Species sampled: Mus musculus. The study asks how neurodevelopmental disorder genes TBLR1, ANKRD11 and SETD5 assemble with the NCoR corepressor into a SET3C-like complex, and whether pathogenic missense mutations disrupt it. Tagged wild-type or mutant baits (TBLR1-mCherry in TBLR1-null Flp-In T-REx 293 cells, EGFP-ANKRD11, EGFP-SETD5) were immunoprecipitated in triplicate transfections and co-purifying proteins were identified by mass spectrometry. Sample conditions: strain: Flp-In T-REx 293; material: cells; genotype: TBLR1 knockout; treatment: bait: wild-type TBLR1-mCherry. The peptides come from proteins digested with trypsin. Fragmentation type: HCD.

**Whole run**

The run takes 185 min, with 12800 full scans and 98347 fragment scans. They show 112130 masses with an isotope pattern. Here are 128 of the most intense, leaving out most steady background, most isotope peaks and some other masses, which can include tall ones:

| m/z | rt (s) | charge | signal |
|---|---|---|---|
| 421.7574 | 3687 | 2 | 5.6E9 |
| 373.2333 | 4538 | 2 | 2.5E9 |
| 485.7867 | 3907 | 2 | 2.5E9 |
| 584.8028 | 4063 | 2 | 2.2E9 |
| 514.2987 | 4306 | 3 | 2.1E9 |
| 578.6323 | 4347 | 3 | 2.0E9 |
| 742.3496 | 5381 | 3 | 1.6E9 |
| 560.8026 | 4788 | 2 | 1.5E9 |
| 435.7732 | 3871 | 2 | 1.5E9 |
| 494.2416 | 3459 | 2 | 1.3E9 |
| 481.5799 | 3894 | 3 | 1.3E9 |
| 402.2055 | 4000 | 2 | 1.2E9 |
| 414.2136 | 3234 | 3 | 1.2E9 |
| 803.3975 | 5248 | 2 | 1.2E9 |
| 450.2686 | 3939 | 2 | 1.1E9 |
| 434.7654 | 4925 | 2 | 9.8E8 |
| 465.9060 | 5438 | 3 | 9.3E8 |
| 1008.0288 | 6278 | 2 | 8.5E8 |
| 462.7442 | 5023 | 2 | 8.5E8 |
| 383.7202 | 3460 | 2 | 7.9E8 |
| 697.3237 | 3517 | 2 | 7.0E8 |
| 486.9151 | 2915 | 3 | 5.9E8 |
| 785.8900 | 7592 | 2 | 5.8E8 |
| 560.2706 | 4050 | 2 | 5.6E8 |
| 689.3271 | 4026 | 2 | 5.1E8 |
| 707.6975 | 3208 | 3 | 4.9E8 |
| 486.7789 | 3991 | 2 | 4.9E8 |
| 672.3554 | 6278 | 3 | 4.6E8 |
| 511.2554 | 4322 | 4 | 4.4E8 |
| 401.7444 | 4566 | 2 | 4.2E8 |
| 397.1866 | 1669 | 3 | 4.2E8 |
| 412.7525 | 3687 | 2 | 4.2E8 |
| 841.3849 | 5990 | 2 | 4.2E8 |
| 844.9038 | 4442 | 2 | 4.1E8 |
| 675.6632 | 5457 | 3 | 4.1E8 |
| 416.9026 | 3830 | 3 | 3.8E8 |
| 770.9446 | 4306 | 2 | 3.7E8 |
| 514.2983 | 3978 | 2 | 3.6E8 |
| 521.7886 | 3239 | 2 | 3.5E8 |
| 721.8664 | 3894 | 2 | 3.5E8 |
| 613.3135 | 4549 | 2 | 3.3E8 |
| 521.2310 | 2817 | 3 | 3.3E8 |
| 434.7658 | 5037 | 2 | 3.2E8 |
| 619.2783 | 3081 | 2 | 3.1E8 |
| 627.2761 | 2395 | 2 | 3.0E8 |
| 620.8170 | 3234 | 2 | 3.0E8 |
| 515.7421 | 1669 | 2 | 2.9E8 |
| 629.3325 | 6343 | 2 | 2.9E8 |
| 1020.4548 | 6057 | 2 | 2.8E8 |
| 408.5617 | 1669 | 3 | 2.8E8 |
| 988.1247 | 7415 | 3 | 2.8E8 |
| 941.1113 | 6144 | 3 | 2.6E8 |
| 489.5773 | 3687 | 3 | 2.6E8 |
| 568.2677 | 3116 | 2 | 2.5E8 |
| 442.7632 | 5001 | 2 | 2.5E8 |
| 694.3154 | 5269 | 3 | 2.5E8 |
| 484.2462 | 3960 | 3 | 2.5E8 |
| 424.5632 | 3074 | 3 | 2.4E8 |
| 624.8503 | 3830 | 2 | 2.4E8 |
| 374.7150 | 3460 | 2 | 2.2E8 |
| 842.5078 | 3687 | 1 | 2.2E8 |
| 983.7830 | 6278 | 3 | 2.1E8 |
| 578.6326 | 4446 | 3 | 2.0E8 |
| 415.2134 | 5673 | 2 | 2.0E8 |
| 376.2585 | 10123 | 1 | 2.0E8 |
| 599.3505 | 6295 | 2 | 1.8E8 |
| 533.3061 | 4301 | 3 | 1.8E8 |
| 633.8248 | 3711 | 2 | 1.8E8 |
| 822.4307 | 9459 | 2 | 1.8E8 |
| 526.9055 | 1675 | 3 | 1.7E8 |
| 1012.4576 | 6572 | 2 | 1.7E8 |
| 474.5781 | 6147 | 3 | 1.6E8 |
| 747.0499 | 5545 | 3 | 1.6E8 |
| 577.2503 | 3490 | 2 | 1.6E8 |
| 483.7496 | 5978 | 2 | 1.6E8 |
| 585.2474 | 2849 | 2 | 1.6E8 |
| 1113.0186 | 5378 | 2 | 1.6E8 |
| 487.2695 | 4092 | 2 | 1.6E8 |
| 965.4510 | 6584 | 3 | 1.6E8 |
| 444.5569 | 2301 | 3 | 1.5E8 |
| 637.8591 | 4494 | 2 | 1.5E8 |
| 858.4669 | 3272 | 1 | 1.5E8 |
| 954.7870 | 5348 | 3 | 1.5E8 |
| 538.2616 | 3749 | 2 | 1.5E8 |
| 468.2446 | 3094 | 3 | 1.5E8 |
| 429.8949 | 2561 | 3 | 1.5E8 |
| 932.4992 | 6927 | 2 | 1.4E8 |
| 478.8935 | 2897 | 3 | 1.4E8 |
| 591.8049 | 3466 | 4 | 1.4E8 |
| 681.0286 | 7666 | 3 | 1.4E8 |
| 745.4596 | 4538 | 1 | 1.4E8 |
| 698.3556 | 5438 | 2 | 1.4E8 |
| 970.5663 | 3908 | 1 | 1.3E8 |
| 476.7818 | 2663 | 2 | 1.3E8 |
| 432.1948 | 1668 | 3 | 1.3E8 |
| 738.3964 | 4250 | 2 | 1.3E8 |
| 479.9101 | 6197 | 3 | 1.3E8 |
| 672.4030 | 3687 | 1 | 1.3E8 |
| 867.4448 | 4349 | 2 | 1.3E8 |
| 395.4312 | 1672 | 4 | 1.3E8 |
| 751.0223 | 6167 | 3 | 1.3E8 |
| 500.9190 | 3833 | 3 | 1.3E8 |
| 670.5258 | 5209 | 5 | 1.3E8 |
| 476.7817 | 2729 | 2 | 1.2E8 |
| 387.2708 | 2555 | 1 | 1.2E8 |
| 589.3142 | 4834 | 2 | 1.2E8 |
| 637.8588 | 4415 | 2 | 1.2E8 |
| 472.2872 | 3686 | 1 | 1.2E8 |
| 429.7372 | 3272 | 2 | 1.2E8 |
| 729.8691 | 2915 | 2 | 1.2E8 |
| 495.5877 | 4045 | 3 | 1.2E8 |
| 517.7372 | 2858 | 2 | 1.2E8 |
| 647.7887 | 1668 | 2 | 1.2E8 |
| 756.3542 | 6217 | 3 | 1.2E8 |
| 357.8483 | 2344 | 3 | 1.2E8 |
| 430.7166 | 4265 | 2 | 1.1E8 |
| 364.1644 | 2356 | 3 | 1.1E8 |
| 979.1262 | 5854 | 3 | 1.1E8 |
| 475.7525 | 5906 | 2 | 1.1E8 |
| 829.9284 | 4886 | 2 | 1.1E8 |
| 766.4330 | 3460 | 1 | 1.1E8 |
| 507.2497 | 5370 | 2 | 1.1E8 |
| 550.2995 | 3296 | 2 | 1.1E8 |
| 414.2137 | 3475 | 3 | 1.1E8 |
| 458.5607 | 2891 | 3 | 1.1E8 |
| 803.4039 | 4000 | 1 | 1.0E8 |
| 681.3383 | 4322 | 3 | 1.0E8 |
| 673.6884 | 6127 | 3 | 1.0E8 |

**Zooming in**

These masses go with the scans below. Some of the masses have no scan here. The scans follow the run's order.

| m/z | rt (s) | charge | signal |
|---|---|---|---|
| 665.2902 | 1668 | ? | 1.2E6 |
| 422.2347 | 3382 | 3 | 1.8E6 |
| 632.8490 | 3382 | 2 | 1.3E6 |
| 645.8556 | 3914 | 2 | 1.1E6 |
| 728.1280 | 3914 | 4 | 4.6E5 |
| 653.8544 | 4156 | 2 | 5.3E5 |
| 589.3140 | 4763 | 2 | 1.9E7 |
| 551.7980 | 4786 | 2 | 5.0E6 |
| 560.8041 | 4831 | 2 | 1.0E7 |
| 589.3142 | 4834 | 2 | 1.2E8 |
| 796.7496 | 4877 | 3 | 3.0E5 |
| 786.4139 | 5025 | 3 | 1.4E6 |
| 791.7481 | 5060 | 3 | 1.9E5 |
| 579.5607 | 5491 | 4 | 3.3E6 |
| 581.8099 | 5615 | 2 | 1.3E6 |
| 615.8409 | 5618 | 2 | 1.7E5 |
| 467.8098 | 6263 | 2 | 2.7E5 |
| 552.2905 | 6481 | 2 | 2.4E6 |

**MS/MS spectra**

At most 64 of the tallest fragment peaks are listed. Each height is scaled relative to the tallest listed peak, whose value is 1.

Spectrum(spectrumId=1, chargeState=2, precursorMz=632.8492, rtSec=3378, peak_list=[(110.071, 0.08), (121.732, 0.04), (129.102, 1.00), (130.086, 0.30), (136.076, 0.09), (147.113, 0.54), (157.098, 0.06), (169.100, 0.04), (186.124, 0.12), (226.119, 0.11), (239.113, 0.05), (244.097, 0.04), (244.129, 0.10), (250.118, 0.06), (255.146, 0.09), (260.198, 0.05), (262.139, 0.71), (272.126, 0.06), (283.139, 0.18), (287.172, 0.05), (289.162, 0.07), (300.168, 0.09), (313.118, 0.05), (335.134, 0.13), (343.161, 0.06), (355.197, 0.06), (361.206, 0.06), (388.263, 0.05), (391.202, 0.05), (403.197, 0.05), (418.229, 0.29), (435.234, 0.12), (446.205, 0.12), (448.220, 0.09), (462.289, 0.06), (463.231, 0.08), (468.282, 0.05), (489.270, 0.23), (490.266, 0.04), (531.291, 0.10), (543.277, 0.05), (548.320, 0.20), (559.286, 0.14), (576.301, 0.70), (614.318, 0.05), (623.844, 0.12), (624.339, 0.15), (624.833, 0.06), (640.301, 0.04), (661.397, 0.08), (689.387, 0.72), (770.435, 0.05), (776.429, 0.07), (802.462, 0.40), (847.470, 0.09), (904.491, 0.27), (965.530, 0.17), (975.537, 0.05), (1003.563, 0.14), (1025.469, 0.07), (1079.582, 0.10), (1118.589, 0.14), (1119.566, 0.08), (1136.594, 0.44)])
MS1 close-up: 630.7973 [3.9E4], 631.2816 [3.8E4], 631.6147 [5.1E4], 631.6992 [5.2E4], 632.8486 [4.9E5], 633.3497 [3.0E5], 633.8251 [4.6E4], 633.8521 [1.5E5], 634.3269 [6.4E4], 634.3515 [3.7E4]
Top hit: KGNYILSAGVDK
Conf.: firm, 99%
Assigned peaks: 129.102 -> y1-H2O; 689.387 -> b6; 262.139 -> y2; 576.301 -> y6; 147.113 -> y1; 1136.594 -> y11; 802.462 -> y8; 130.086 -> y1-NH3; 418.229 -> y4; 904.491 -> b9; 489.270 -> y5; 283.139 -> b3-NH3; 965.530 -> y9; 624.339 -> p-NH3^2; 559.286 -> b5-NH3; 1118.589 -> b11; 1003.563 -> b10; 335.134 -> GNY internal; 435.234 -> a4; 446.205 -> b4-NH3; 186.124 -> b2; 623.844 -> p-H2O^2; 1079.582 -> y10; 531.291 -> y10-H2O^2; 244.129 -> y2-H2O; 448.220 -> GNYI internal; 300.168 -> b3; 136.076 -> imm(Y); 847.470 -> b8; 463.231 -> b4; 1119.566 -> y11-NH3; 776.429 -> b7; 361.206 -> y3; 272.126 -> GVD internal; 157.098 -> GV internal; 343.161 -> AGVD internal; 169.100 -> b2-NH3

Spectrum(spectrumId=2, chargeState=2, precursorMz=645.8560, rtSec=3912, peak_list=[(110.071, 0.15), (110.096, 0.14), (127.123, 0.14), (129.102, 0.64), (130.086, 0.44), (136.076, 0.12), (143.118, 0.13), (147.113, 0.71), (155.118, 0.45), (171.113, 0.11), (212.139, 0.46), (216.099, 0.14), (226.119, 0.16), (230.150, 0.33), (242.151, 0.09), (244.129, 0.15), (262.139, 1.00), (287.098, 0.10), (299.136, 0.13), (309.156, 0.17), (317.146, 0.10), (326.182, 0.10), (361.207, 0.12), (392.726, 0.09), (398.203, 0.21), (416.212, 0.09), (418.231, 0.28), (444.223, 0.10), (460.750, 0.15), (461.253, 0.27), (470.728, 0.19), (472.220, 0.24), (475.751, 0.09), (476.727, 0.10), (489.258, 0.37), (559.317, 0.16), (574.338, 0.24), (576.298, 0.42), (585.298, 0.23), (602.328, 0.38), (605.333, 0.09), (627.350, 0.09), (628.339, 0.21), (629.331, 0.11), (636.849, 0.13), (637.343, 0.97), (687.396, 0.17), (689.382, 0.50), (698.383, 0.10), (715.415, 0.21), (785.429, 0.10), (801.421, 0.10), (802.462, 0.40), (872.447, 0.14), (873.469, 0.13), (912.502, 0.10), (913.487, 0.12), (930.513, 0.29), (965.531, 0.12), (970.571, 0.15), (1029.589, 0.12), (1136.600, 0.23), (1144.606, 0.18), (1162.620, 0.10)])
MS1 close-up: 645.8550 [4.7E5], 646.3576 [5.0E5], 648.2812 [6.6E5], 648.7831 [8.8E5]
Compared with scan 1, this peptide measures about 26.01 Da heavier. The peaks in common include scan 1's y1, y2, y3, y4, y6, y8, y9 and y11. Moved by the same mass: scan 1's b2 to 212.139, b3 to 326.182, b6 to 715.415, b9 to 930.513, b11 to 1144.606.
Top hit: (+26.02)-KGNYILSAGVDK
Conf.: good, 90%
Assigned peaks: 262.139 -> y2; 637.343 -> p-NH3^2; 147.113 -> y1; 129.102 -> y1-H2O; 689.382 -> y7; 212.139 -> b2; 155.118 -> b1; 130.086 -> y1-NH3; 576.298 -> y6; 802.462 -> y8; 602.328 -> b5; 930.513 -> b9; 418.231 -> y4; 472.220 -> b4-NH3; 574.338 -> a5; 1136.600 -> y11; 585.298 -> b5-NH3; 715.415 -> b6; 1144.606 -> b11; 309.156 -> b3-NH3; 244.129 -> y2-H2O; 216.099 -> SAG internal; 127.123 -> a1; 636.849 -> p-H2O^2; 965.531 -> y9; 361.207 -> y3; 913.487 -> b9-NH3; 136.076 -> imm(Y); 698.383 -> b6-NH3; 326.182 -> b3; 912.502 -> b9-H2O; 785.429 -> b7-NH3; 392.726 -> b7-H2O^2

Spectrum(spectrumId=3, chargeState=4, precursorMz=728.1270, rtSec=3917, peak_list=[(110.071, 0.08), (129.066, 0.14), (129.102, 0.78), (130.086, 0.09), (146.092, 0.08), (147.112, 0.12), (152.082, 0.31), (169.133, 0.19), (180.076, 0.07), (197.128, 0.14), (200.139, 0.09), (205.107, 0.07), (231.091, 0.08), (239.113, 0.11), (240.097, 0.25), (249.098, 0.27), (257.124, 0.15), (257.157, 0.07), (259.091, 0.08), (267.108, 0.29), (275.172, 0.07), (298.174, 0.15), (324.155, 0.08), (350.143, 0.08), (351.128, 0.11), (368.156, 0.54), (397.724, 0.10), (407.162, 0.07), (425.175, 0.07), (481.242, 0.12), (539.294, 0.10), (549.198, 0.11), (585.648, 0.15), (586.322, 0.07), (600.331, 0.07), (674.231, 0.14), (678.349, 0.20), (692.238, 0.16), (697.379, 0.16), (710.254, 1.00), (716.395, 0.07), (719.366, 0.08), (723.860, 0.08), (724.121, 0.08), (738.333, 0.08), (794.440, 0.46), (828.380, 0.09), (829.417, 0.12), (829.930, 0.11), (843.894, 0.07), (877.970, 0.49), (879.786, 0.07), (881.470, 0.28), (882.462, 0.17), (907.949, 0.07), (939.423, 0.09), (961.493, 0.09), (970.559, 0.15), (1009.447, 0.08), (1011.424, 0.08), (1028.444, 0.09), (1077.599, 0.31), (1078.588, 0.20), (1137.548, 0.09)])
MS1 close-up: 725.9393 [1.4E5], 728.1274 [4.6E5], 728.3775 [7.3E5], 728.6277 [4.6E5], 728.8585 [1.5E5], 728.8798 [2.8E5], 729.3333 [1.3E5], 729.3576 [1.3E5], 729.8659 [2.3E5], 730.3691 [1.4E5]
Top hit: QQQLEEEAAKPPEPEKPVSPPPVEQK
Conf.: good, 90%
Assigned peaks: 129.102 -> y1-H2O; 368.156 -> b3-NH3; 877.970 -> y16^2; 794.440 -> y7; 1077.599 -> y10; 881.470 -> y8; 240.097 -> b2-NH3; 678.349 -> PPEPEK internal; 697.379 -> y6; 257.124 -> b2; 585.648 -> y16^3; 147.112 -> y1; 481.242 -> b4-NH3; 239.113 -> b2-H2O; 539.294 -> y10^2; 397.724 -> y7^2; 1137.548 -> b10-H2O; 130.086 -> y1-NH3; 324.155 -> PPE internal; 738.333 -> b6-H2O; 1009.447 -> b9-H2O; 600.331 -> y5; 275.172 -> y2; 716.395 -> y13^2; 843.894 -> b15-H2O^2; 907.949 -> b16-H2O^2

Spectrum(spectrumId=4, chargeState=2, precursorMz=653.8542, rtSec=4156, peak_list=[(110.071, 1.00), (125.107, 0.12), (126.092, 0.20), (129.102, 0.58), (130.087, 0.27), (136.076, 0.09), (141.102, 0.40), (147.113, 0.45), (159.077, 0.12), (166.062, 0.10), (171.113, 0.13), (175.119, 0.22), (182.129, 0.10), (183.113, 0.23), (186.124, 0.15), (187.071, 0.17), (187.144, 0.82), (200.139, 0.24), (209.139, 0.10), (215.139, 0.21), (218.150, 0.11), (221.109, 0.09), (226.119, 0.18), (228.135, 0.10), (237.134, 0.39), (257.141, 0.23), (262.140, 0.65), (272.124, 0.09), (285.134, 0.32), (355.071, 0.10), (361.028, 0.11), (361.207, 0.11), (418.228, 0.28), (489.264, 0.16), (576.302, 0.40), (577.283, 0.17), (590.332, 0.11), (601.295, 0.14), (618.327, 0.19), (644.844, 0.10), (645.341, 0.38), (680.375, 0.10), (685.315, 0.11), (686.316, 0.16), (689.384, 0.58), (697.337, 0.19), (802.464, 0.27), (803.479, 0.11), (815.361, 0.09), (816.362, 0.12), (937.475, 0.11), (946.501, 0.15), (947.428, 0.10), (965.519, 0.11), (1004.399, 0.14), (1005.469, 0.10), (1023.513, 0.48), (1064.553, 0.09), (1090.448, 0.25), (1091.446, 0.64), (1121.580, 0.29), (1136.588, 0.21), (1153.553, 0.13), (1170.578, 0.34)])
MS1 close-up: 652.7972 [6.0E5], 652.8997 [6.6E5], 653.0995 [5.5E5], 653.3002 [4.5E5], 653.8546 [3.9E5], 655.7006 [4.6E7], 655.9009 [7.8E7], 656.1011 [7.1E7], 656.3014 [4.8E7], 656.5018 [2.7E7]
Against scan 1, this peptide measures about 42.01 Da heavier. Recurring here: scan 1's y2, y3, y4, y5, y6, y8, y9 and y11. Shifted by that mass: scan 1's b2 to 228.135, b9 to 946.501.
Top hit: (+42.01)-KGNYILSAGVDK
Conf.: good, 90%
Assigned peaks: 262.140 -> y2; 129.102 -> y1-H2O; 689.384 -> y7; 147.113 -> y1; 576.302 -> y6; 645.341 -> p-NH3^2; 418.228 -> y4; 802.464 -> y8; 130.087 -> y1-NH3; 200.139 -> a2; 1136.588 -> y11; 618.327 -> b5; 489.264 -> y5; 946.501 -> b9; 601.295 -> b5-NH3; 171.113 -> b1; 590.332 -> a5; 965.519 -> y9; 361.207 -> y3; 644.844 -> p-H2O^2; 228.135 -> b2; 136.076 -> imm(Y); 272.124 -> GVD internal

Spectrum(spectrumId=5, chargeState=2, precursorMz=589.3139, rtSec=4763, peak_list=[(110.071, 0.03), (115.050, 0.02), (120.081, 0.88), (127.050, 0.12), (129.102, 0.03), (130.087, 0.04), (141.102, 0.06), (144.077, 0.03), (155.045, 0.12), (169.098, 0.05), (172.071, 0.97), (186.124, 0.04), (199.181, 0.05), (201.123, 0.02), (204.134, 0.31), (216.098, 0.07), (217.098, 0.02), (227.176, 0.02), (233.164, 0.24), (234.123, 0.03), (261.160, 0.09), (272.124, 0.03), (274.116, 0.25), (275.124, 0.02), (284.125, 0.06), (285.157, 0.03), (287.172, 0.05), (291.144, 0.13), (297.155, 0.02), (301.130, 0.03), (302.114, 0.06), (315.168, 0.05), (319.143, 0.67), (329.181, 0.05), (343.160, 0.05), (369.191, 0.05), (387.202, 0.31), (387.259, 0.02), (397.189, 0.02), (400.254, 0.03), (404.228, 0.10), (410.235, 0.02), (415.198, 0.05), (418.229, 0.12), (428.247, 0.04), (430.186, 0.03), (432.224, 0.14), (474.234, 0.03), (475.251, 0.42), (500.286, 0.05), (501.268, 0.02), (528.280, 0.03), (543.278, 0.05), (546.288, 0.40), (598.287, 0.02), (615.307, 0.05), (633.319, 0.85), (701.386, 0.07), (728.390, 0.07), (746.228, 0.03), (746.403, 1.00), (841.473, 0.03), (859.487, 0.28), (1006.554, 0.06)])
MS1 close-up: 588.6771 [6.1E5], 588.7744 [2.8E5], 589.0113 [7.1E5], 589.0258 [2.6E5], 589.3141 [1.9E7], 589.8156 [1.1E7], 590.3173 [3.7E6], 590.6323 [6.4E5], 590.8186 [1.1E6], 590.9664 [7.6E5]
Top hit: GNFILSAGVDK(+57.02)
Conf.: tentative, 55%
Could also be: GNFILSAGVD(+57.02)K (speculative, 20%); other (speculative, 25%)
Assigned peaks for the leading candidate: 746.403 -> y7; 172.071 -> b2; 120.081 -> imm(F); 633.319 -> y6; 319.143 -> b3; 475.251 -> y4; 546.288 -> y5; 204.134 -> y1; 859.487 -> y8; 233.164 -> FI-CO internal; 432.224 -> b4; 291.144 -> a3; 155.045 -> b2-NH3; 418.229 -> y3; 404.228 -> a4; 261.160 -> FI internal; 728.390 -> y7-H2O; 216.098 -> SAG internal; 302.114 -> b3-NH3; 1006.554 -> y9; 615.307 -> b6-NH3; 329.181 -> LSAG internal; 315.168 -> SAGV internal; 415.198 -> b4-NH3; 199.181 -> IL-CO internal; 343.160 -> AGVD internal; 186.124 -> y1-H2O; 272.124 -> GVD internal; 144.077 -> a2; 528.280 -> b5-NH3; 301.130 -> b3-H2O; 227.176 -> IL internal; 201.123 -> LS internal

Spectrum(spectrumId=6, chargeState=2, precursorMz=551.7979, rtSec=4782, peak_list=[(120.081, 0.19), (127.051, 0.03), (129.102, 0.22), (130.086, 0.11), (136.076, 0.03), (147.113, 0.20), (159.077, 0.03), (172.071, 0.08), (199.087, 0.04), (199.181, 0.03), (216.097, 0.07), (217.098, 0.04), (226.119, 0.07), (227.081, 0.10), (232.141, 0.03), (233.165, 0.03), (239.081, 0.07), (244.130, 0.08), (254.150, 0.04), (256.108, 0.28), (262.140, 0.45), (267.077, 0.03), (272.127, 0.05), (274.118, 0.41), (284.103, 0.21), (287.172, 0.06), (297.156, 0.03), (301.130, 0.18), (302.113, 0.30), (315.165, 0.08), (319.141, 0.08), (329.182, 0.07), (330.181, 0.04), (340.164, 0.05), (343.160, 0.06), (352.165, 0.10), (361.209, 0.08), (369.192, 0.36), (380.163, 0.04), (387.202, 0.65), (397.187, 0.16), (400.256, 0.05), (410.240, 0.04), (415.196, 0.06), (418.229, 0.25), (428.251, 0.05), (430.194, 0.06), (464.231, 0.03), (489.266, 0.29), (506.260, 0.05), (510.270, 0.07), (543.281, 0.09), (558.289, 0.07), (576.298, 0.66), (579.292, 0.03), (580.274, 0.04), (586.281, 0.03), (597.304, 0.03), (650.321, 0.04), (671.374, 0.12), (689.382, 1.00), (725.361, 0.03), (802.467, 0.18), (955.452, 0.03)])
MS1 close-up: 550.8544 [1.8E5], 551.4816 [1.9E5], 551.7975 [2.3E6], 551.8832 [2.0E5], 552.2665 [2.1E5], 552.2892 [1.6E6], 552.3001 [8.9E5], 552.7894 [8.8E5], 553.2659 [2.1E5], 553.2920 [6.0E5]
Top hit: no confident match

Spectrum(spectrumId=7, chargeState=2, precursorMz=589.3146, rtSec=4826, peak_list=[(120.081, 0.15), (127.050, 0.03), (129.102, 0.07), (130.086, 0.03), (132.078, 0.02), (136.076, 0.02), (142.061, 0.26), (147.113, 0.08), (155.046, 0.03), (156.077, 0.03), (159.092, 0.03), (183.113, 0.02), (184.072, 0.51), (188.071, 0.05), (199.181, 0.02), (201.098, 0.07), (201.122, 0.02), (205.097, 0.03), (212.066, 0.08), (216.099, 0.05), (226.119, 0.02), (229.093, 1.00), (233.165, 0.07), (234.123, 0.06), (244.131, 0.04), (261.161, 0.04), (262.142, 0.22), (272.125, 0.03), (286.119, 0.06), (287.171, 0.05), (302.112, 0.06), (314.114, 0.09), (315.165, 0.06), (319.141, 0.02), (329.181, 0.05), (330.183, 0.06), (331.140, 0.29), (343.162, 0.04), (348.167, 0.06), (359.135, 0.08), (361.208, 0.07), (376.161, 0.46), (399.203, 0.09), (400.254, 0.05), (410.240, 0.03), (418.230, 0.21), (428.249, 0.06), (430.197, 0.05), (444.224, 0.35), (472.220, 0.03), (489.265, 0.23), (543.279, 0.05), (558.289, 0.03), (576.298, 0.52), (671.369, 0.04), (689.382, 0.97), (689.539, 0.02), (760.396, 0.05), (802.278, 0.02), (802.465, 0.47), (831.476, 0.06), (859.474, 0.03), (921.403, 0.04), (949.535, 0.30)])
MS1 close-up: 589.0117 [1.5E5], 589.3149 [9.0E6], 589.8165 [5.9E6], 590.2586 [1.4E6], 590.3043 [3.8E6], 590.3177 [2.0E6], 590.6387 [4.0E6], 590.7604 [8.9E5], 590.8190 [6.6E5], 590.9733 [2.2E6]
Top hit: (+57.02)-GNFILSAGVDK
Conf.: tentative, 60%
Could also be: other (tentative, 40%)
Assigned peaks: 229.093 -> b2; 689.382 -> y7; 576.298 -> y6; 802.465 -> y8; 376.161 -> b3; 949.535 -> y9; 489.265 -> y5; 262.142 -> y2; 418.230 -> y4; 120.081 -> imm(F); 212.066 -> b2-NH3; 147.113 -> y1; 359.135 -> b3-NH3; 201.098 -> a2; 129.102 -> y1-H2O; 361.208 -> y3; 233.165 -> FI-CO internal; 348.167 -> a3; 315.165 -> SAGV internal; 329.181 -> LSAG internal; 760.396 -> b7; 216.099 -> SAG internal; 671.369 -> y7-H2O; 343.162 -> AGVD internal; 244.131 -> y2-H2O; 261.161 -> FI internal; 472.220 -> b4-NH3; 272.125 -> GVD internal; 130.086 -> y1-NH3; 558.289 -> y6-H2O; 201.122 -> LS internal; 183.113 -> LS-H2O internal

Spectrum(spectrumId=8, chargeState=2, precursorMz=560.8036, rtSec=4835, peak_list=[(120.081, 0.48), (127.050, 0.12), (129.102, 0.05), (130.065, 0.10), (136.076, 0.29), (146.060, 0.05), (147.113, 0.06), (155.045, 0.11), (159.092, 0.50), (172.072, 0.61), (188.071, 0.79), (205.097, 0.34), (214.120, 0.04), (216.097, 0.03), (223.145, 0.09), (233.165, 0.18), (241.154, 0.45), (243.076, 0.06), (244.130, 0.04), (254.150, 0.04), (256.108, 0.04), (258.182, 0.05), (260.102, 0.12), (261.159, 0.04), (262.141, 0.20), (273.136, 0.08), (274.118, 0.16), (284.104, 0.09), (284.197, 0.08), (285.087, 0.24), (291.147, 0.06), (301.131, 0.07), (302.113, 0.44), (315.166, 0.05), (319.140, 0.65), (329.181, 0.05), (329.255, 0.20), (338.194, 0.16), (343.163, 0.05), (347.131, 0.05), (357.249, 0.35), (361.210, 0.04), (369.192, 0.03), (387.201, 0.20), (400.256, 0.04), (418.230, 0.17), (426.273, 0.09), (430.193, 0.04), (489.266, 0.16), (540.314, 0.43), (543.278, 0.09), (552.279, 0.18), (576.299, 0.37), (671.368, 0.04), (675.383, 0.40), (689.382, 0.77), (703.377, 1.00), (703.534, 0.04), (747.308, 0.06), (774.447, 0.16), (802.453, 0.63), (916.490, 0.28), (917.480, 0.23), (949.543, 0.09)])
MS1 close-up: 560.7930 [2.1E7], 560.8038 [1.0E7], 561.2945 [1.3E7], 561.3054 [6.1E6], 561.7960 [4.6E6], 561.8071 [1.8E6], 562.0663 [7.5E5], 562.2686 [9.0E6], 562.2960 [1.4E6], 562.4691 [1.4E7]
Top hit: GNFILSAGVDK
Conf.: firm, 99%
Assigned peaks: 703.377 -> b7; 689.382 -> y7; 319.140 -> b3; 172.072 -> b2; 120.081 -> imm(F); 302.113 -> b3-NH3; 675.383 -> a7; 576.299 -> y6; 262.141 -> y2; 233.165 -> FI-CO internal; 418.230 -> y4; 489.266 -> y5; 155.045 -> b2-NH3; 949.543 -> y9; 301.131 -> b3-H2O; 147.113 -> y1; 291.147 -> a3; 343.163 -> AGVD internal; 329.181 -> LSAG internal; 315.166 -> SAGV internal; 129.102 -> y1-H2O; 671.368 -> y7-H2O; 244.130 -> y2-H2O; 261.159 -> FI internal; 361.210 -> y3; 216.097 -> SAG internal

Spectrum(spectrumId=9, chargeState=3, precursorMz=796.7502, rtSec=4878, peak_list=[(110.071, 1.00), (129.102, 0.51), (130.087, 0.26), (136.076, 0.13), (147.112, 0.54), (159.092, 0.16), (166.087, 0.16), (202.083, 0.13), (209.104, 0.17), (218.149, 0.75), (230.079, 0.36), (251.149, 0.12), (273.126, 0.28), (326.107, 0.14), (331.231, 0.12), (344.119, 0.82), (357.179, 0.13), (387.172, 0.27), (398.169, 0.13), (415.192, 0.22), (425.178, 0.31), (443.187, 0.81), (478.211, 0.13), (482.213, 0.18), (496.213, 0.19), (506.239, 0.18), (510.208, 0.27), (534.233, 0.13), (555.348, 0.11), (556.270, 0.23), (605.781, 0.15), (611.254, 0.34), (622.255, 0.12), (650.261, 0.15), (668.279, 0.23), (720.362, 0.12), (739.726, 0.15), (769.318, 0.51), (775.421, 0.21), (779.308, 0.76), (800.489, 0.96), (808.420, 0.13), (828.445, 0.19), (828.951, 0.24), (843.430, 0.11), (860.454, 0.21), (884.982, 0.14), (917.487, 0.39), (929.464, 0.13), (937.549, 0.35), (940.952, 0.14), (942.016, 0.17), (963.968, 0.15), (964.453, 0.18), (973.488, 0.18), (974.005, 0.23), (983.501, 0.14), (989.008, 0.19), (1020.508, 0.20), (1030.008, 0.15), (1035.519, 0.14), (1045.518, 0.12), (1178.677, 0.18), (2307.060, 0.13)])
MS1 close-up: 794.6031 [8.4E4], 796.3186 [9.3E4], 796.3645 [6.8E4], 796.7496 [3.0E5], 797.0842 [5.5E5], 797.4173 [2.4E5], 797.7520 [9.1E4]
Top hit: (+57.02)-DGNVLLHEM(+15.99)QIQHPTASLIAK
Conf.: fair, 65%
Could also be: (+57.02)-DGNVLLHEM(+15.99)QIQHPTASIIAK (speculative, 5%); other (speculative, 30%)
Assigned peaks for the leading candidate: 110.071 -> imm(H); 800.489 -> y8; 344.119 -> b3; 443.187 -> b4; 218.149 -> y2; 147.112 -> y1; 129.102 -> y1-H2O; 230.079 -> b2; 937.549 -> y9; 425.178 -> b4-H2O; 130.087 -> y1-NH3; 828.951 -> y15-CH4SO^2 iso1; 556.270 -> b5; 415.192 -> a4; 860.454 -> y15^2; 1020.508 -> b18-H2O^2; 828.445 -> y15-CH4SO^2; 964.453 -> b17-NH3^2; 1178.677 -> y11; 963.968 -> b17-H2O^2; 605.781 -> b10^2; 326.107 -> b3-H2O; 357.179 -> PTAS internal; 202.083 -> a2; 929.464 -> b16^2; 331.231 -> y3; 251.149 -> LH internal

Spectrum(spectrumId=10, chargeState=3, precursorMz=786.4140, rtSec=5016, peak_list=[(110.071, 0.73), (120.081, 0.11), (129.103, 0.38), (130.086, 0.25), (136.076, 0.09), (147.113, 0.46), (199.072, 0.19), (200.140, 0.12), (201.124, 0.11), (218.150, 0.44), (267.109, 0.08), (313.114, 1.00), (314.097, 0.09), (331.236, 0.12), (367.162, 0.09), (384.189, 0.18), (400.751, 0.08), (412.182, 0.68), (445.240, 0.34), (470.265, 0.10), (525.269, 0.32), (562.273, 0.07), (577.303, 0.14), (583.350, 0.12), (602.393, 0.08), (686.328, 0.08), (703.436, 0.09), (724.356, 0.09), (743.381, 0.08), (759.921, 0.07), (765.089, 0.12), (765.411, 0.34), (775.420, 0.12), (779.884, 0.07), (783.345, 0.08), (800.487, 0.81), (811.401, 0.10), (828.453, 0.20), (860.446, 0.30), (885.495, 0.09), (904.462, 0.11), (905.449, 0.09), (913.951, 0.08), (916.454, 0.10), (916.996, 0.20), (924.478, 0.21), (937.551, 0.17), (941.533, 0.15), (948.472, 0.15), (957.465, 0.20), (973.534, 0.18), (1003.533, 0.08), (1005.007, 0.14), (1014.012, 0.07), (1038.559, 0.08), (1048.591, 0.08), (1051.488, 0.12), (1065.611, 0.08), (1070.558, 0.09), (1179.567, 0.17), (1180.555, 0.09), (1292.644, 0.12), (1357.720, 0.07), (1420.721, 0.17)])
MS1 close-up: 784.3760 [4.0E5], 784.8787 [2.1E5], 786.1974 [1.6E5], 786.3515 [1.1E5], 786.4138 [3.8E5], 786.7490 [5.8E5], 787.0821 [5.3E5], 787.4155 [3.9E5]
Top hit: (+26.02)-DGNVLLHEM(+15.99)QIQHPTASLIAK
Conf.: fair, 80%
Could also be: (+26.02)-DGNVLLHEM(+15.99)QIQHPTASIIAK (speculative, 5%); other (speculative, 15%)
Assigned peaks for the leading candidate: 313.114 -> b3; 800.487 -> y8; 110.071 -> imm(H); 412.182 -> b4; 147.113 -> y1; 218.150 -> y2; 129.103 -> y1-H2O; 525.269 -> b5; 860.446 -> y15^2; 130.086 -> y1-NH3; 957.465 -> b17^2; 916.996 -> y16^2; 828.453 -> y15-CH4SO^2; 199.072 -> b2; 384.189 -> a4; 973.534 -> y17^2; 937.551 -> y9; 1179.567 -> b10; 948.472 -> b17-H2O^2; 941.533 -> y17-CH4SO^2; 1005.007 -> b18-H2O^2; 1292.644 -> b11; 200.140 -> y2-H2O; 583.350 -> PTASLI internal; 765.089 -> p-CH4SO^3; 775.420 -> b7; 331.236 -> y3; 1051.488 -> b9; 201.124 -> y2-NH3; 904.462 -> b8; 470.265 -> PTASL internal; 905.449 -> b16-NH3^2; 703.436 -> y7; 1070.558 -> b19^2; 602.393 -> y6; 400.751 -> y8^2; 267.109 -> HE internal; 913.951 -> b16^2; 1065.611 -> y10; 1048.591 -> y10-NH3; 1014.012 -> b18^2

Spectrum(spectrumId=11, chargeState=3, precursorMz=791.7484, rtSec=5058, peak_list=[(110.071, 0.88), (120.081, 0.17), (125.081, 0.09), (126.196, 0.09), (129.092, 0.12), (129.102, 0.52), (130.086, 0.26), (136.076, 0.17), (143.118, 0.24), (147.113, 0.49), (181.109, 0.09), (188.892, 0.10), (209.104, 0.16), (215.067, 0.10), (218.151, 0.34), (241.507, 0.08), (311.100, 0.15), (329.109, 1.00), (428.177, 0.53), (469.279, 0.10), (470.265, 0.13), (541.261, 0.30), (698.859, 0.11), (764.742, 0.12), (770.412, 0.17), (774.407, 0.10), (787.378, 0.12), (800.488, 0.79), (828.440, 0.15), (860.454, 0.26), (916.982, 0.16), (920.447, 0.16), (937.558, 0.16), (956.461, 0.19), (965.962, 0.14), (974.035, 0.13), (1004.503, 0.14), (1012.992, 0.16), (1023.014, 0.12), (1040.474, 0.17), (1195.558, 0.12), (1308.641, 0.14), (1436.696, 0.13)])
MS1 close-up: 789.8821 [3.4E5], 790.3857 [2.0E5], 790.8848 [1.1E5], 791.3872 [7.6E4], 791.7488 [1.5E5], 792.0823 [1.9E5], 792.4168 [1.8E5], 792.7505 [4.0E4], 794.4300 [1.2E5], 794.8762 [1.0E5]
Top hit: (+42.01)-DGNVLLHEM(+15.99)QIQHPTASLIAK
Conf.: fair, 75%
Could also be: (+42.01)-DGNVLLHEM(+15.99)QIQHPTASIIAK (speculative, 5%); other (speculative, 20%)
Assigned peaks for the leading candidate: 329.109 -> b3; 110.071 -> imm(H); 800.488 -> y8; 428.177 -> b4; 129.102 -> y1-H2O; 147.113 -> y1; 218.151 -> y2; 541.261 -> b5; 130.086 -> y1-NH3; 860.454 -> y15^2; 956.461 -> b17-H2O^2; 770.412 -> p-CH4SO^3; 920.447 -> b8; 937.558 -> y9; 916.982 -> y16^2; 1012.992 -> b18-H2O^2; 311.100 -> b3-H2O; 1308.641 -> b11; 470.265 -> PTASL internal; 1436.696 -> b12; 1195.558 -> b10; 787.378 -> b13^2; 469.279 -> y9^2; 215.067 -> b2

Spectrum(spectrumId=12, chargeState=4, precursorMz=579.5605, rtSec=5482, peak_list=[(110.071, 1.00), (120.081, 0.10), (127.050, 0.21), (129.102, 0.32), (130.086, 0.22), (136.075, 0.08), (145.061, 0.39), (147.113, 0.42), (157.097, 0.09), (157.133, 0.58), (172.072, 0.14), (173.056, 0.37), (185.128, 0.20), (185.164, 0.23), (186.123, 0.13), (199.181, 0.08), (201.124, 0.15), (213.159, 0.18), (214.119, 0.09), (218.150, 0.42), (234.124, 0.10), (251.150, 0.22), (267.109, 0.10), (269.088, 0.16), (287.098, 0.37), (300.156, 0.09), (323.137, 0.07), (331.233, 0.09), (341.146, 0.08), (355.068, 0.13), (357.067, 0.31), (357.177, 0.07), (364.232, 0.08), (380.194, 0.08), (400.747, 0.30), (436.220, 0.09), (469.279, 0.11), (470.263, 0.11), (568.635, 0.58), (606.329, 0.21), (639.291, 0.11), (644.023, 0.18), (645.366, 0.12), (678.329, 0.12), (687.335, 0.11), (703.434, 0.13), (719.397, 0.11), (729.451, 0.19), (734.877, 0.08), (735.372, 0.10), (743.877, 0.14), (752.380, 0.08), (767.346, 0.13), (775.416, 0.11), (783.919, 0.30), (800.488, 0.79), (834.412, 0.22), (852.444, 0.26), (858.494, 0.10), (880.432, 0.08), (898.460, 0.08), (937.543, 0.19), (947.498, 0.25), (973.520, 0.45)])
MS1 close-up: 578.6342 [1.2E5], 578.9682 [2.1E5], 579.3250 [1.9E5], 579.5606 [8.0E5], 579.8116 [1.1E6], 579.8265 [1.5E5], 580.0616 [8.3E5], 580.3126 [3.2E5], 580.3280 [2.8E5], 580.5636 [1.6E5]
Top hit: DGNVLLHEMQIQHPTASLIAK
Conf.: fair, 70%
Could also be: DGNVLLHEMQIQHPTASIIAK (speculative, 25%)
Assigned peaks for the leading candidate: 110.071 -> imm(H); 800.488 -> y8; 568.635 -> y15^3; 157.133 -> IA-CO internal; 147.113 -> y1; 218.150 -> y2; 145.061 -> a2; 287.098 -> b3; 173.056 -> b2; 129.102 -> y1-H2O; 400.747 -> y8^2; 783.919 -> y14^2; 852.444 -> y15^2; 185.164 -> VL-CO internal; 130.086 -> y1-NH3; 251.150 -> LH internal; 606.329 -> y16^3; 185.128 -> IA internal; 937.543 -> y9; 213.159 -> VL internal; 644.023 -> y17^3; 269.088 -> b3-H2O; 201.124 -> y2-NH3; 172.072 -> GN internal; 186.123 -> NV-CO internal; 703.434 -> y7; 645.366 -> y12-NH3^2; 470.263 -> PTASL internal; 469.279 -> y9^2; 719.397 -> y13^2; 267.109 -> HE internal; 214.119 -> NV internal; 331.233 -> y3; 364.232 -> LLH internal; 380.194 -> LHE internal; 357.177 -> PTAS internal

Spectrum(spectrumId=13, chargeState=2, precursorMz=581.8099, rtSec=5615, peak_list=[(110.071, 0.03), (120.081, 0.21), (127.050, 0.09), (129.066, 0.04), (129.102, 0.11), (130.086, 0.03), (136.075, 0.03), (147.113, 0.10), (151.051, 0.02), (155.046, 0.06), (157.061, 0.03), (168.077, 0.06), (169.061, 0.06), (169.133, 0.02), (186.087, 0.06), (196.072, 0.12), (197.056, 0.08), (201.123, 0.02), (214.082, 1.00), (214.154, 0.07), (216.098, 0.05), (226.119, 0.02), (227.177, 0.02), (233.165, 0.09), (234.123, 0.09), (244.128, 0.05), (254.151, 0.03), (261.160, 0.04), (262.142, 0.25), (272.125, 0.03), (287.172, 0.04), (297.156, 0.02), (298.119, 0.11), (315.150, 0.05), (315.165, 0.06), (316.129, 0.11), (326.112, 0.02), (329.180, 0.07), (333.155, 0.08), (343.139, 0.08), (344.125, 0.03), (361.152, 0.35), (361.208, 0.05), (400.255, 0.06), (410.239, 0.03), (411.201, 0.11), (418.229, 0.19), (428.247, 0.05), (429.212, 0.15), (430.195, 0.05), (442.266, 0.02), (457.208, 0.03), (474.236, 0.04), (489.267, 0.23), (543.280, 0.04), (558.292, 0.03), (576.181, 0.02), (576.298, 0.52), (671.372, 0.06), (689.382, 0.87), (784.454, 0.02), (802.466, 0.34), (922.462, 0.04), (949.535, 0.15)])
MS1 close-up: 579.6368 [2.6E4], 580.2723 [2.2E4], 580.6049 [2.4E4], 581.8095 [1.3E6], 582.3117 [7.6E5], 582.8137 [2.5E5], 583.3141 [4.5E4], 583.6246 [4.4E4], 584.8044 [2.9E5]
Relative to scan 8, the neutral mass is about 42.01 Da heavier. Shared peaks include that scan's y1, y2, y3, y4, y5, y6, y7 and y9. Moved by the same mass: that scan's b2 to 214.082, b3 to 361.152.
Top hit: (+42.01)-GNFILSAGVDK
Conf.: tentative, 50%
Could also be: other (tentative, 50%)
Assigned peaks: 214.082 -> b2; 689.382 -> y7; 576.298 -> y6; 361.152 -> b3; 802.466 -> y8; 262.142 -> y2; 489.267 -> y5; 120.081 -> imm(F); 418.229 -> y4; 949.535 -> y9; 196.072 -> b2-H2O; 129.102 -> y1-H2O; 147.113 -> y1; 233.165 -> FI-CO internal; 343.139 -> b3-H2O; 333.155 -> a3; 197.056 -> b2-NH3; 329.180 -> LSAG internal; 186.087 -> a2; 671.372 -> y7-H2O; 315.165 -> SAGV internal; 244.128 -> y2-H2O; 361.208 -> y3; 216.098 -> SAG internal; 129.066 -> AG internal; 261.160 -> FI internal; 474.236 -> b4; 130.086 -> y1-NH3; 272.125 -> GVD internal; 457.208 -> b4-NH3; 344.125 -> b3-NH3; 558.292 -> y6-H2O; 201.123 -> LS internal; 227.177 -> IL internal; 784.454 -> y8-H2O

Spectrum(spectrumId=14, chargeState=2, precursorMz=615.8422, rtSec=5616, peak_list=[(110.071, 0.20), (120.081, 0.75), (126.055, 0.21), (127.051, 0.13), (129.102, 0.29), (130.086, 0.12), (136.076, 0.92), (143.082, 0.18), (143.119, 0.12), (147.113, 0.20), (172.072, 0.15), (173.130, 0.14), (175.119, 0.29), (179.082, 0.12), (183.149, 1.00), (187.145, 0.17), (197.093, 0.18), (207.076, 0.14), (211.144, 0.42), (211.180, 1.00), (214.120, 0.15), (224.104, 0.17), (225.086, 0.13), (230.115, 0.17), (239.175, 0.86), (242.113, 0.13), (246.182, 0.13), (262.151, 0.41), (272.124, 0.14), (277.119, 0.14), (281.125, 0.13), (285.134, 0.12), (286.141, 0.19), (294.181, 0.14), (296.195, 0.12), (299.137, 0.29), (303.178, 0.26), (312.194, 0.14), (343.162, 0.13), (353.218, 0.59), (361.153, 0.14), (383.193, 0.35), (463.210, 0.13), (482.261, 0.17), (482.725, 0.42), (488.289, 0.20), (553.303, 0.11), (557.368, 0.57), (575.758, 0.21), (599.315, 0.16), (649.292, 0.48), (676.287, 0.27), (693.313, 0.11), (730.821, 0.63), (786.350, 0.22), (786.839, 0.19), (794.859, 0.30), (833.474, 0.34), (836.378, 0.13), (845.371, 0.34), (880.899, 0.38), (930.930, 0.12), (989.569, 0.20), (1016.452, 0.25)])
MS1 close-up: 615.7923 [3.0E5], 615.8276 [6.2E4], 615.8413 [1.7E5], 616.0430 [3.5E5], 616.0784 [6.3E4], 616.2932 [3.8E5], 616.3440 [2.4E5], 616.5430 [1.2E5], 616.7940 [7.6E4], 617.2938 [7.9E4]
Top hit: (+42.01)-QAGVFEPTIVK
Conf.: speculative, 35%
Could also be: other (fair, 65%)
Assigned peaks: 120.081 -> imm(F); 557.368 -> y5; 833.474 -> y7; 299.137 -> b3; 129.102 -> y1-H2O; 989.569 -> y9; 147.113 -> y1; 143.082 -> a1; 224.104 -> b2-H2O; 214.120 -> a2; 246.182 -> y2; 242.113 -> b2; 225.086 -> b2-NH3; 281.125 -> b3-H2O; 130.086 -> y1-NH3

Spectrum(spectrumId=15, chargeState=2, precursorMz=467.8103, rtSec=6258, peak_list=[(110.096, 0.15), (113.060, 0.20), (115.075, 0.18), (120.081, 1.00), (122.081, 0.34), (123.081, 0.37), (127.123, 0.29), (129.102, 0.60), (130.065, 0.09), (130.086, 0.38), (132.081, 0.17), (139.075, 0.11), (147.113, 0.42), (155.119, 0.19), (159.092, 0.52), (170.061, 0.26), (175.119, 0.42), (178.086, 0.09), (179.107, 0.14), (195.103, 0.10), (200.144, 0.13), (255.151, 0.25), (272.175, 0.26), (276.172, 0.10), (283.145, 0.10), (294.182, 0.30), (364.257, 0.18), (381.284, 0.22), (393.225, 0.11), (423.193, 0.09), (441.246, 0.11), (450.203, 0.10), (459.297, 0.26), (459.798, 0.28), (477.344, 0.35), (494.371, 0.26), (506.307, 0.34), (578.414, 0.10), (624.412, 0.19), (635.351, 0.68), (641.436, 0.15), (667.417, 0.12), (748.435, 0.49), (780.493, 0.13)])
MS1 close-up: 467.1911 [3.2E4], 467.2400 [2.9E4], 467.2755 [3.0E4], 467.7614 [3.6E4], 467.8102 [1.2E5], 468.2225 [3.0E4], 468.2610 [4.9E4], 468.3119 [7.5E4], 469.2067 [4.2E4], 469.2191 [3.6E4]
Top hit: (+26.02)-KLILFFK
Conf.: good, 90%
Assigned peaks: 120.081 -> imm(F); 129.102 -> y1-H2O; 147.113 -> y1; 130.086 -> y1-NH3; 477.344 -> b4-NH3; 294.182 -> y2; 127.123 -> a1; 459.798 -> p-NH3^2 iso1; 494.371 -> b4; 459.297 -> p-NH3^2; 381.284 -> b3; 155.119 -> b1; 624.412 -> b5-NH3; 364.257 -> b3-NH3; 641.436 -> b5; 780.493 -> y6; 667.417 -> y5; 441.246 -> y3; 276.172 -> y2-H2O

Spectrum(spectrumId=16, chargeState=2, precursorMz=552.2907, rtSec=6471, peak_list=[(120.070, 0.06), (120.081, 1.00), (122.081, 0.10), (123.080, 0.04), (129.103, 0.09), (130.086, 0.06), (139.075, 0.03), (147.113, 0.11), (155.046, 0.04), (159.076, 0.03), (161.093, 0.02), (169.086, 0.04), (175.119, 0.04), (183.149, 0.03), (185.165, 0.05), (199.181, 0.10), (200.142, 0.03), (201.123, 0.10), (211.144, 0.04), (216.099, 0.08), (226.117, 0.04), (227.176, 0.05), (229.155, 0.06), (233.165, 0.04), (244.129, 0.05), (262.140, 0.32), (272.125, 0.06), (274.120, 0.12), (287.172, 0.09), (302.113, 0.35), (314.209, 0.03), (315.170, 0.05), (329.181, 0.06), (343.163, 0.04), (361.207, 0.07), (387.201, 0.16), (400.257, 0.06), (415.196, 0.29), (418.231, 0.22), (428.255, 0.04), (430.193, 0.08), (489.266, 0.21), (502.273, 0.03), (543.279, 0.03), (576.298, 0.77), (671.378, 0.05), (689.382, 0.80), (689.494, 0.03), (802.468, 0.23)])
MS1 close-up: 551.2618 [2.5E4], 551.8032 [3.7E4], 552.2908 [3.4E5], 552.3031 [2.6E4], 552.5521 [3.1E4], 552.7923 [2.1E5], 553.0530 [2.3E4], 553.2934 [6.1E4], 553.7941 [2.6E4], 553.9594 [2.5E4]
Relative to scan 8, the neutral mass is about 17.03 Da lighter. The peaks in common include that scan's y1, y2, y3, y4, y5, y6 and y7. Moved by the same mass: that scan's b2 to 155.046, b3 to 302.113.
Top hit: GN(-17.03)FILSAGVDK
Conf.: fair, 70%
Could also be: other (speculative, 30%)
Assigned peaks: 120.081 -> imm(F); 689.382 -> y7; 576.298 -> y6; 302.113 -> b3; 262.140 -> y2; 415.196 -> b4; 802.468 -> y8; 418.231 -> y4; 489.266 -> y5; 387.201 -> a4; 274.120 -> a3; 147.113 -> y1; 199.181 -> IL-CO internal; 201.123 -> LS internal; 129.103 -> y1-H2O; 216.099 -> SAG internal; 361.207 -> y3; 130.086 -> y1-NH3; 329.181 -> LSAG internal; 272.125 -> GVD internal; 671.378 -> y7-H2O; 227.176 -> IL internal; 244.129 -> y2-H2O; 155.046 -> b2; 343.163 -> AGVD internal; 543.279 -> p-H2O^2; 159.076 -> SA internal; 314.209 -> ILS internal

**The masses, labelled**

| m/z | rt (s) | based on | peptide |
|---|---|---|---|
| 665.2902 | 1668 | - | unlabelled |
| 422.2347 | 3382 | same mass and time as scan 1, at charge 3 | KGNYILSAGVDK |
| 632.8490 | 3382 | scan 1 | KGNYILSAGVDK |
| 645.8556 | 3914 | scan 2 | (+26.02)-KGNYILSAGVDK |
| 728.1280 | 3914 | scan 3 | QQQLEEEAAKPPEPEKPVSPPPVEQK |
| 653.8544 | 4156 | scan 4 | (+42.01)-KGNYILSAGVDK |
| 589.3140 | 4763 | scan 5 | GNFILSAGVDK(+57.02) (uncertain) |
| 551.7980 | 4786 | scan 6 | unlabelled |
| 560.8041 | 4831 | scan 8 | GNFILSAGVDK |
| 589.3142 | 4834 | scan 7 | (+57.02)-GNFILSAGVDK (uncertain) |
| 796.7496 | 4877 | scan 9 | (+57.02)-DGNVLLHEM(+15.99)QIQHPTASLIAK (uncertain) |
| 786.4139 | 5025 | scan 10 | (+26.02)-DGNVLLHEM(+15.99)QIQHPTASLIAK (I or L uncertain) |
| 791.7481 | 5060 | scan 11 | (+42.01)-DGNVLLHEM(+15.99)QIQHPTASLIAK (uncertain) |
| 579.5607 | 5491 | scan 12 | DGNVLLHEMQIQHPTASLIAK (I or L uncertain) |
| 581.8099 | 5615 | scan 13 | (+42.01)-GNFILSAGVDK (uncertain) |
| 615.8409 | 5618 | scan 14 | (+42.01)-QAGVFEPTIVK (only a guess) |
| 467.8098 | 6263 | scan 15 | (+26.02)-KLILFFK |
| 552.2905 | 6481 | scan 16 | GN(-17.03)FILSAGVDK (uncertain) |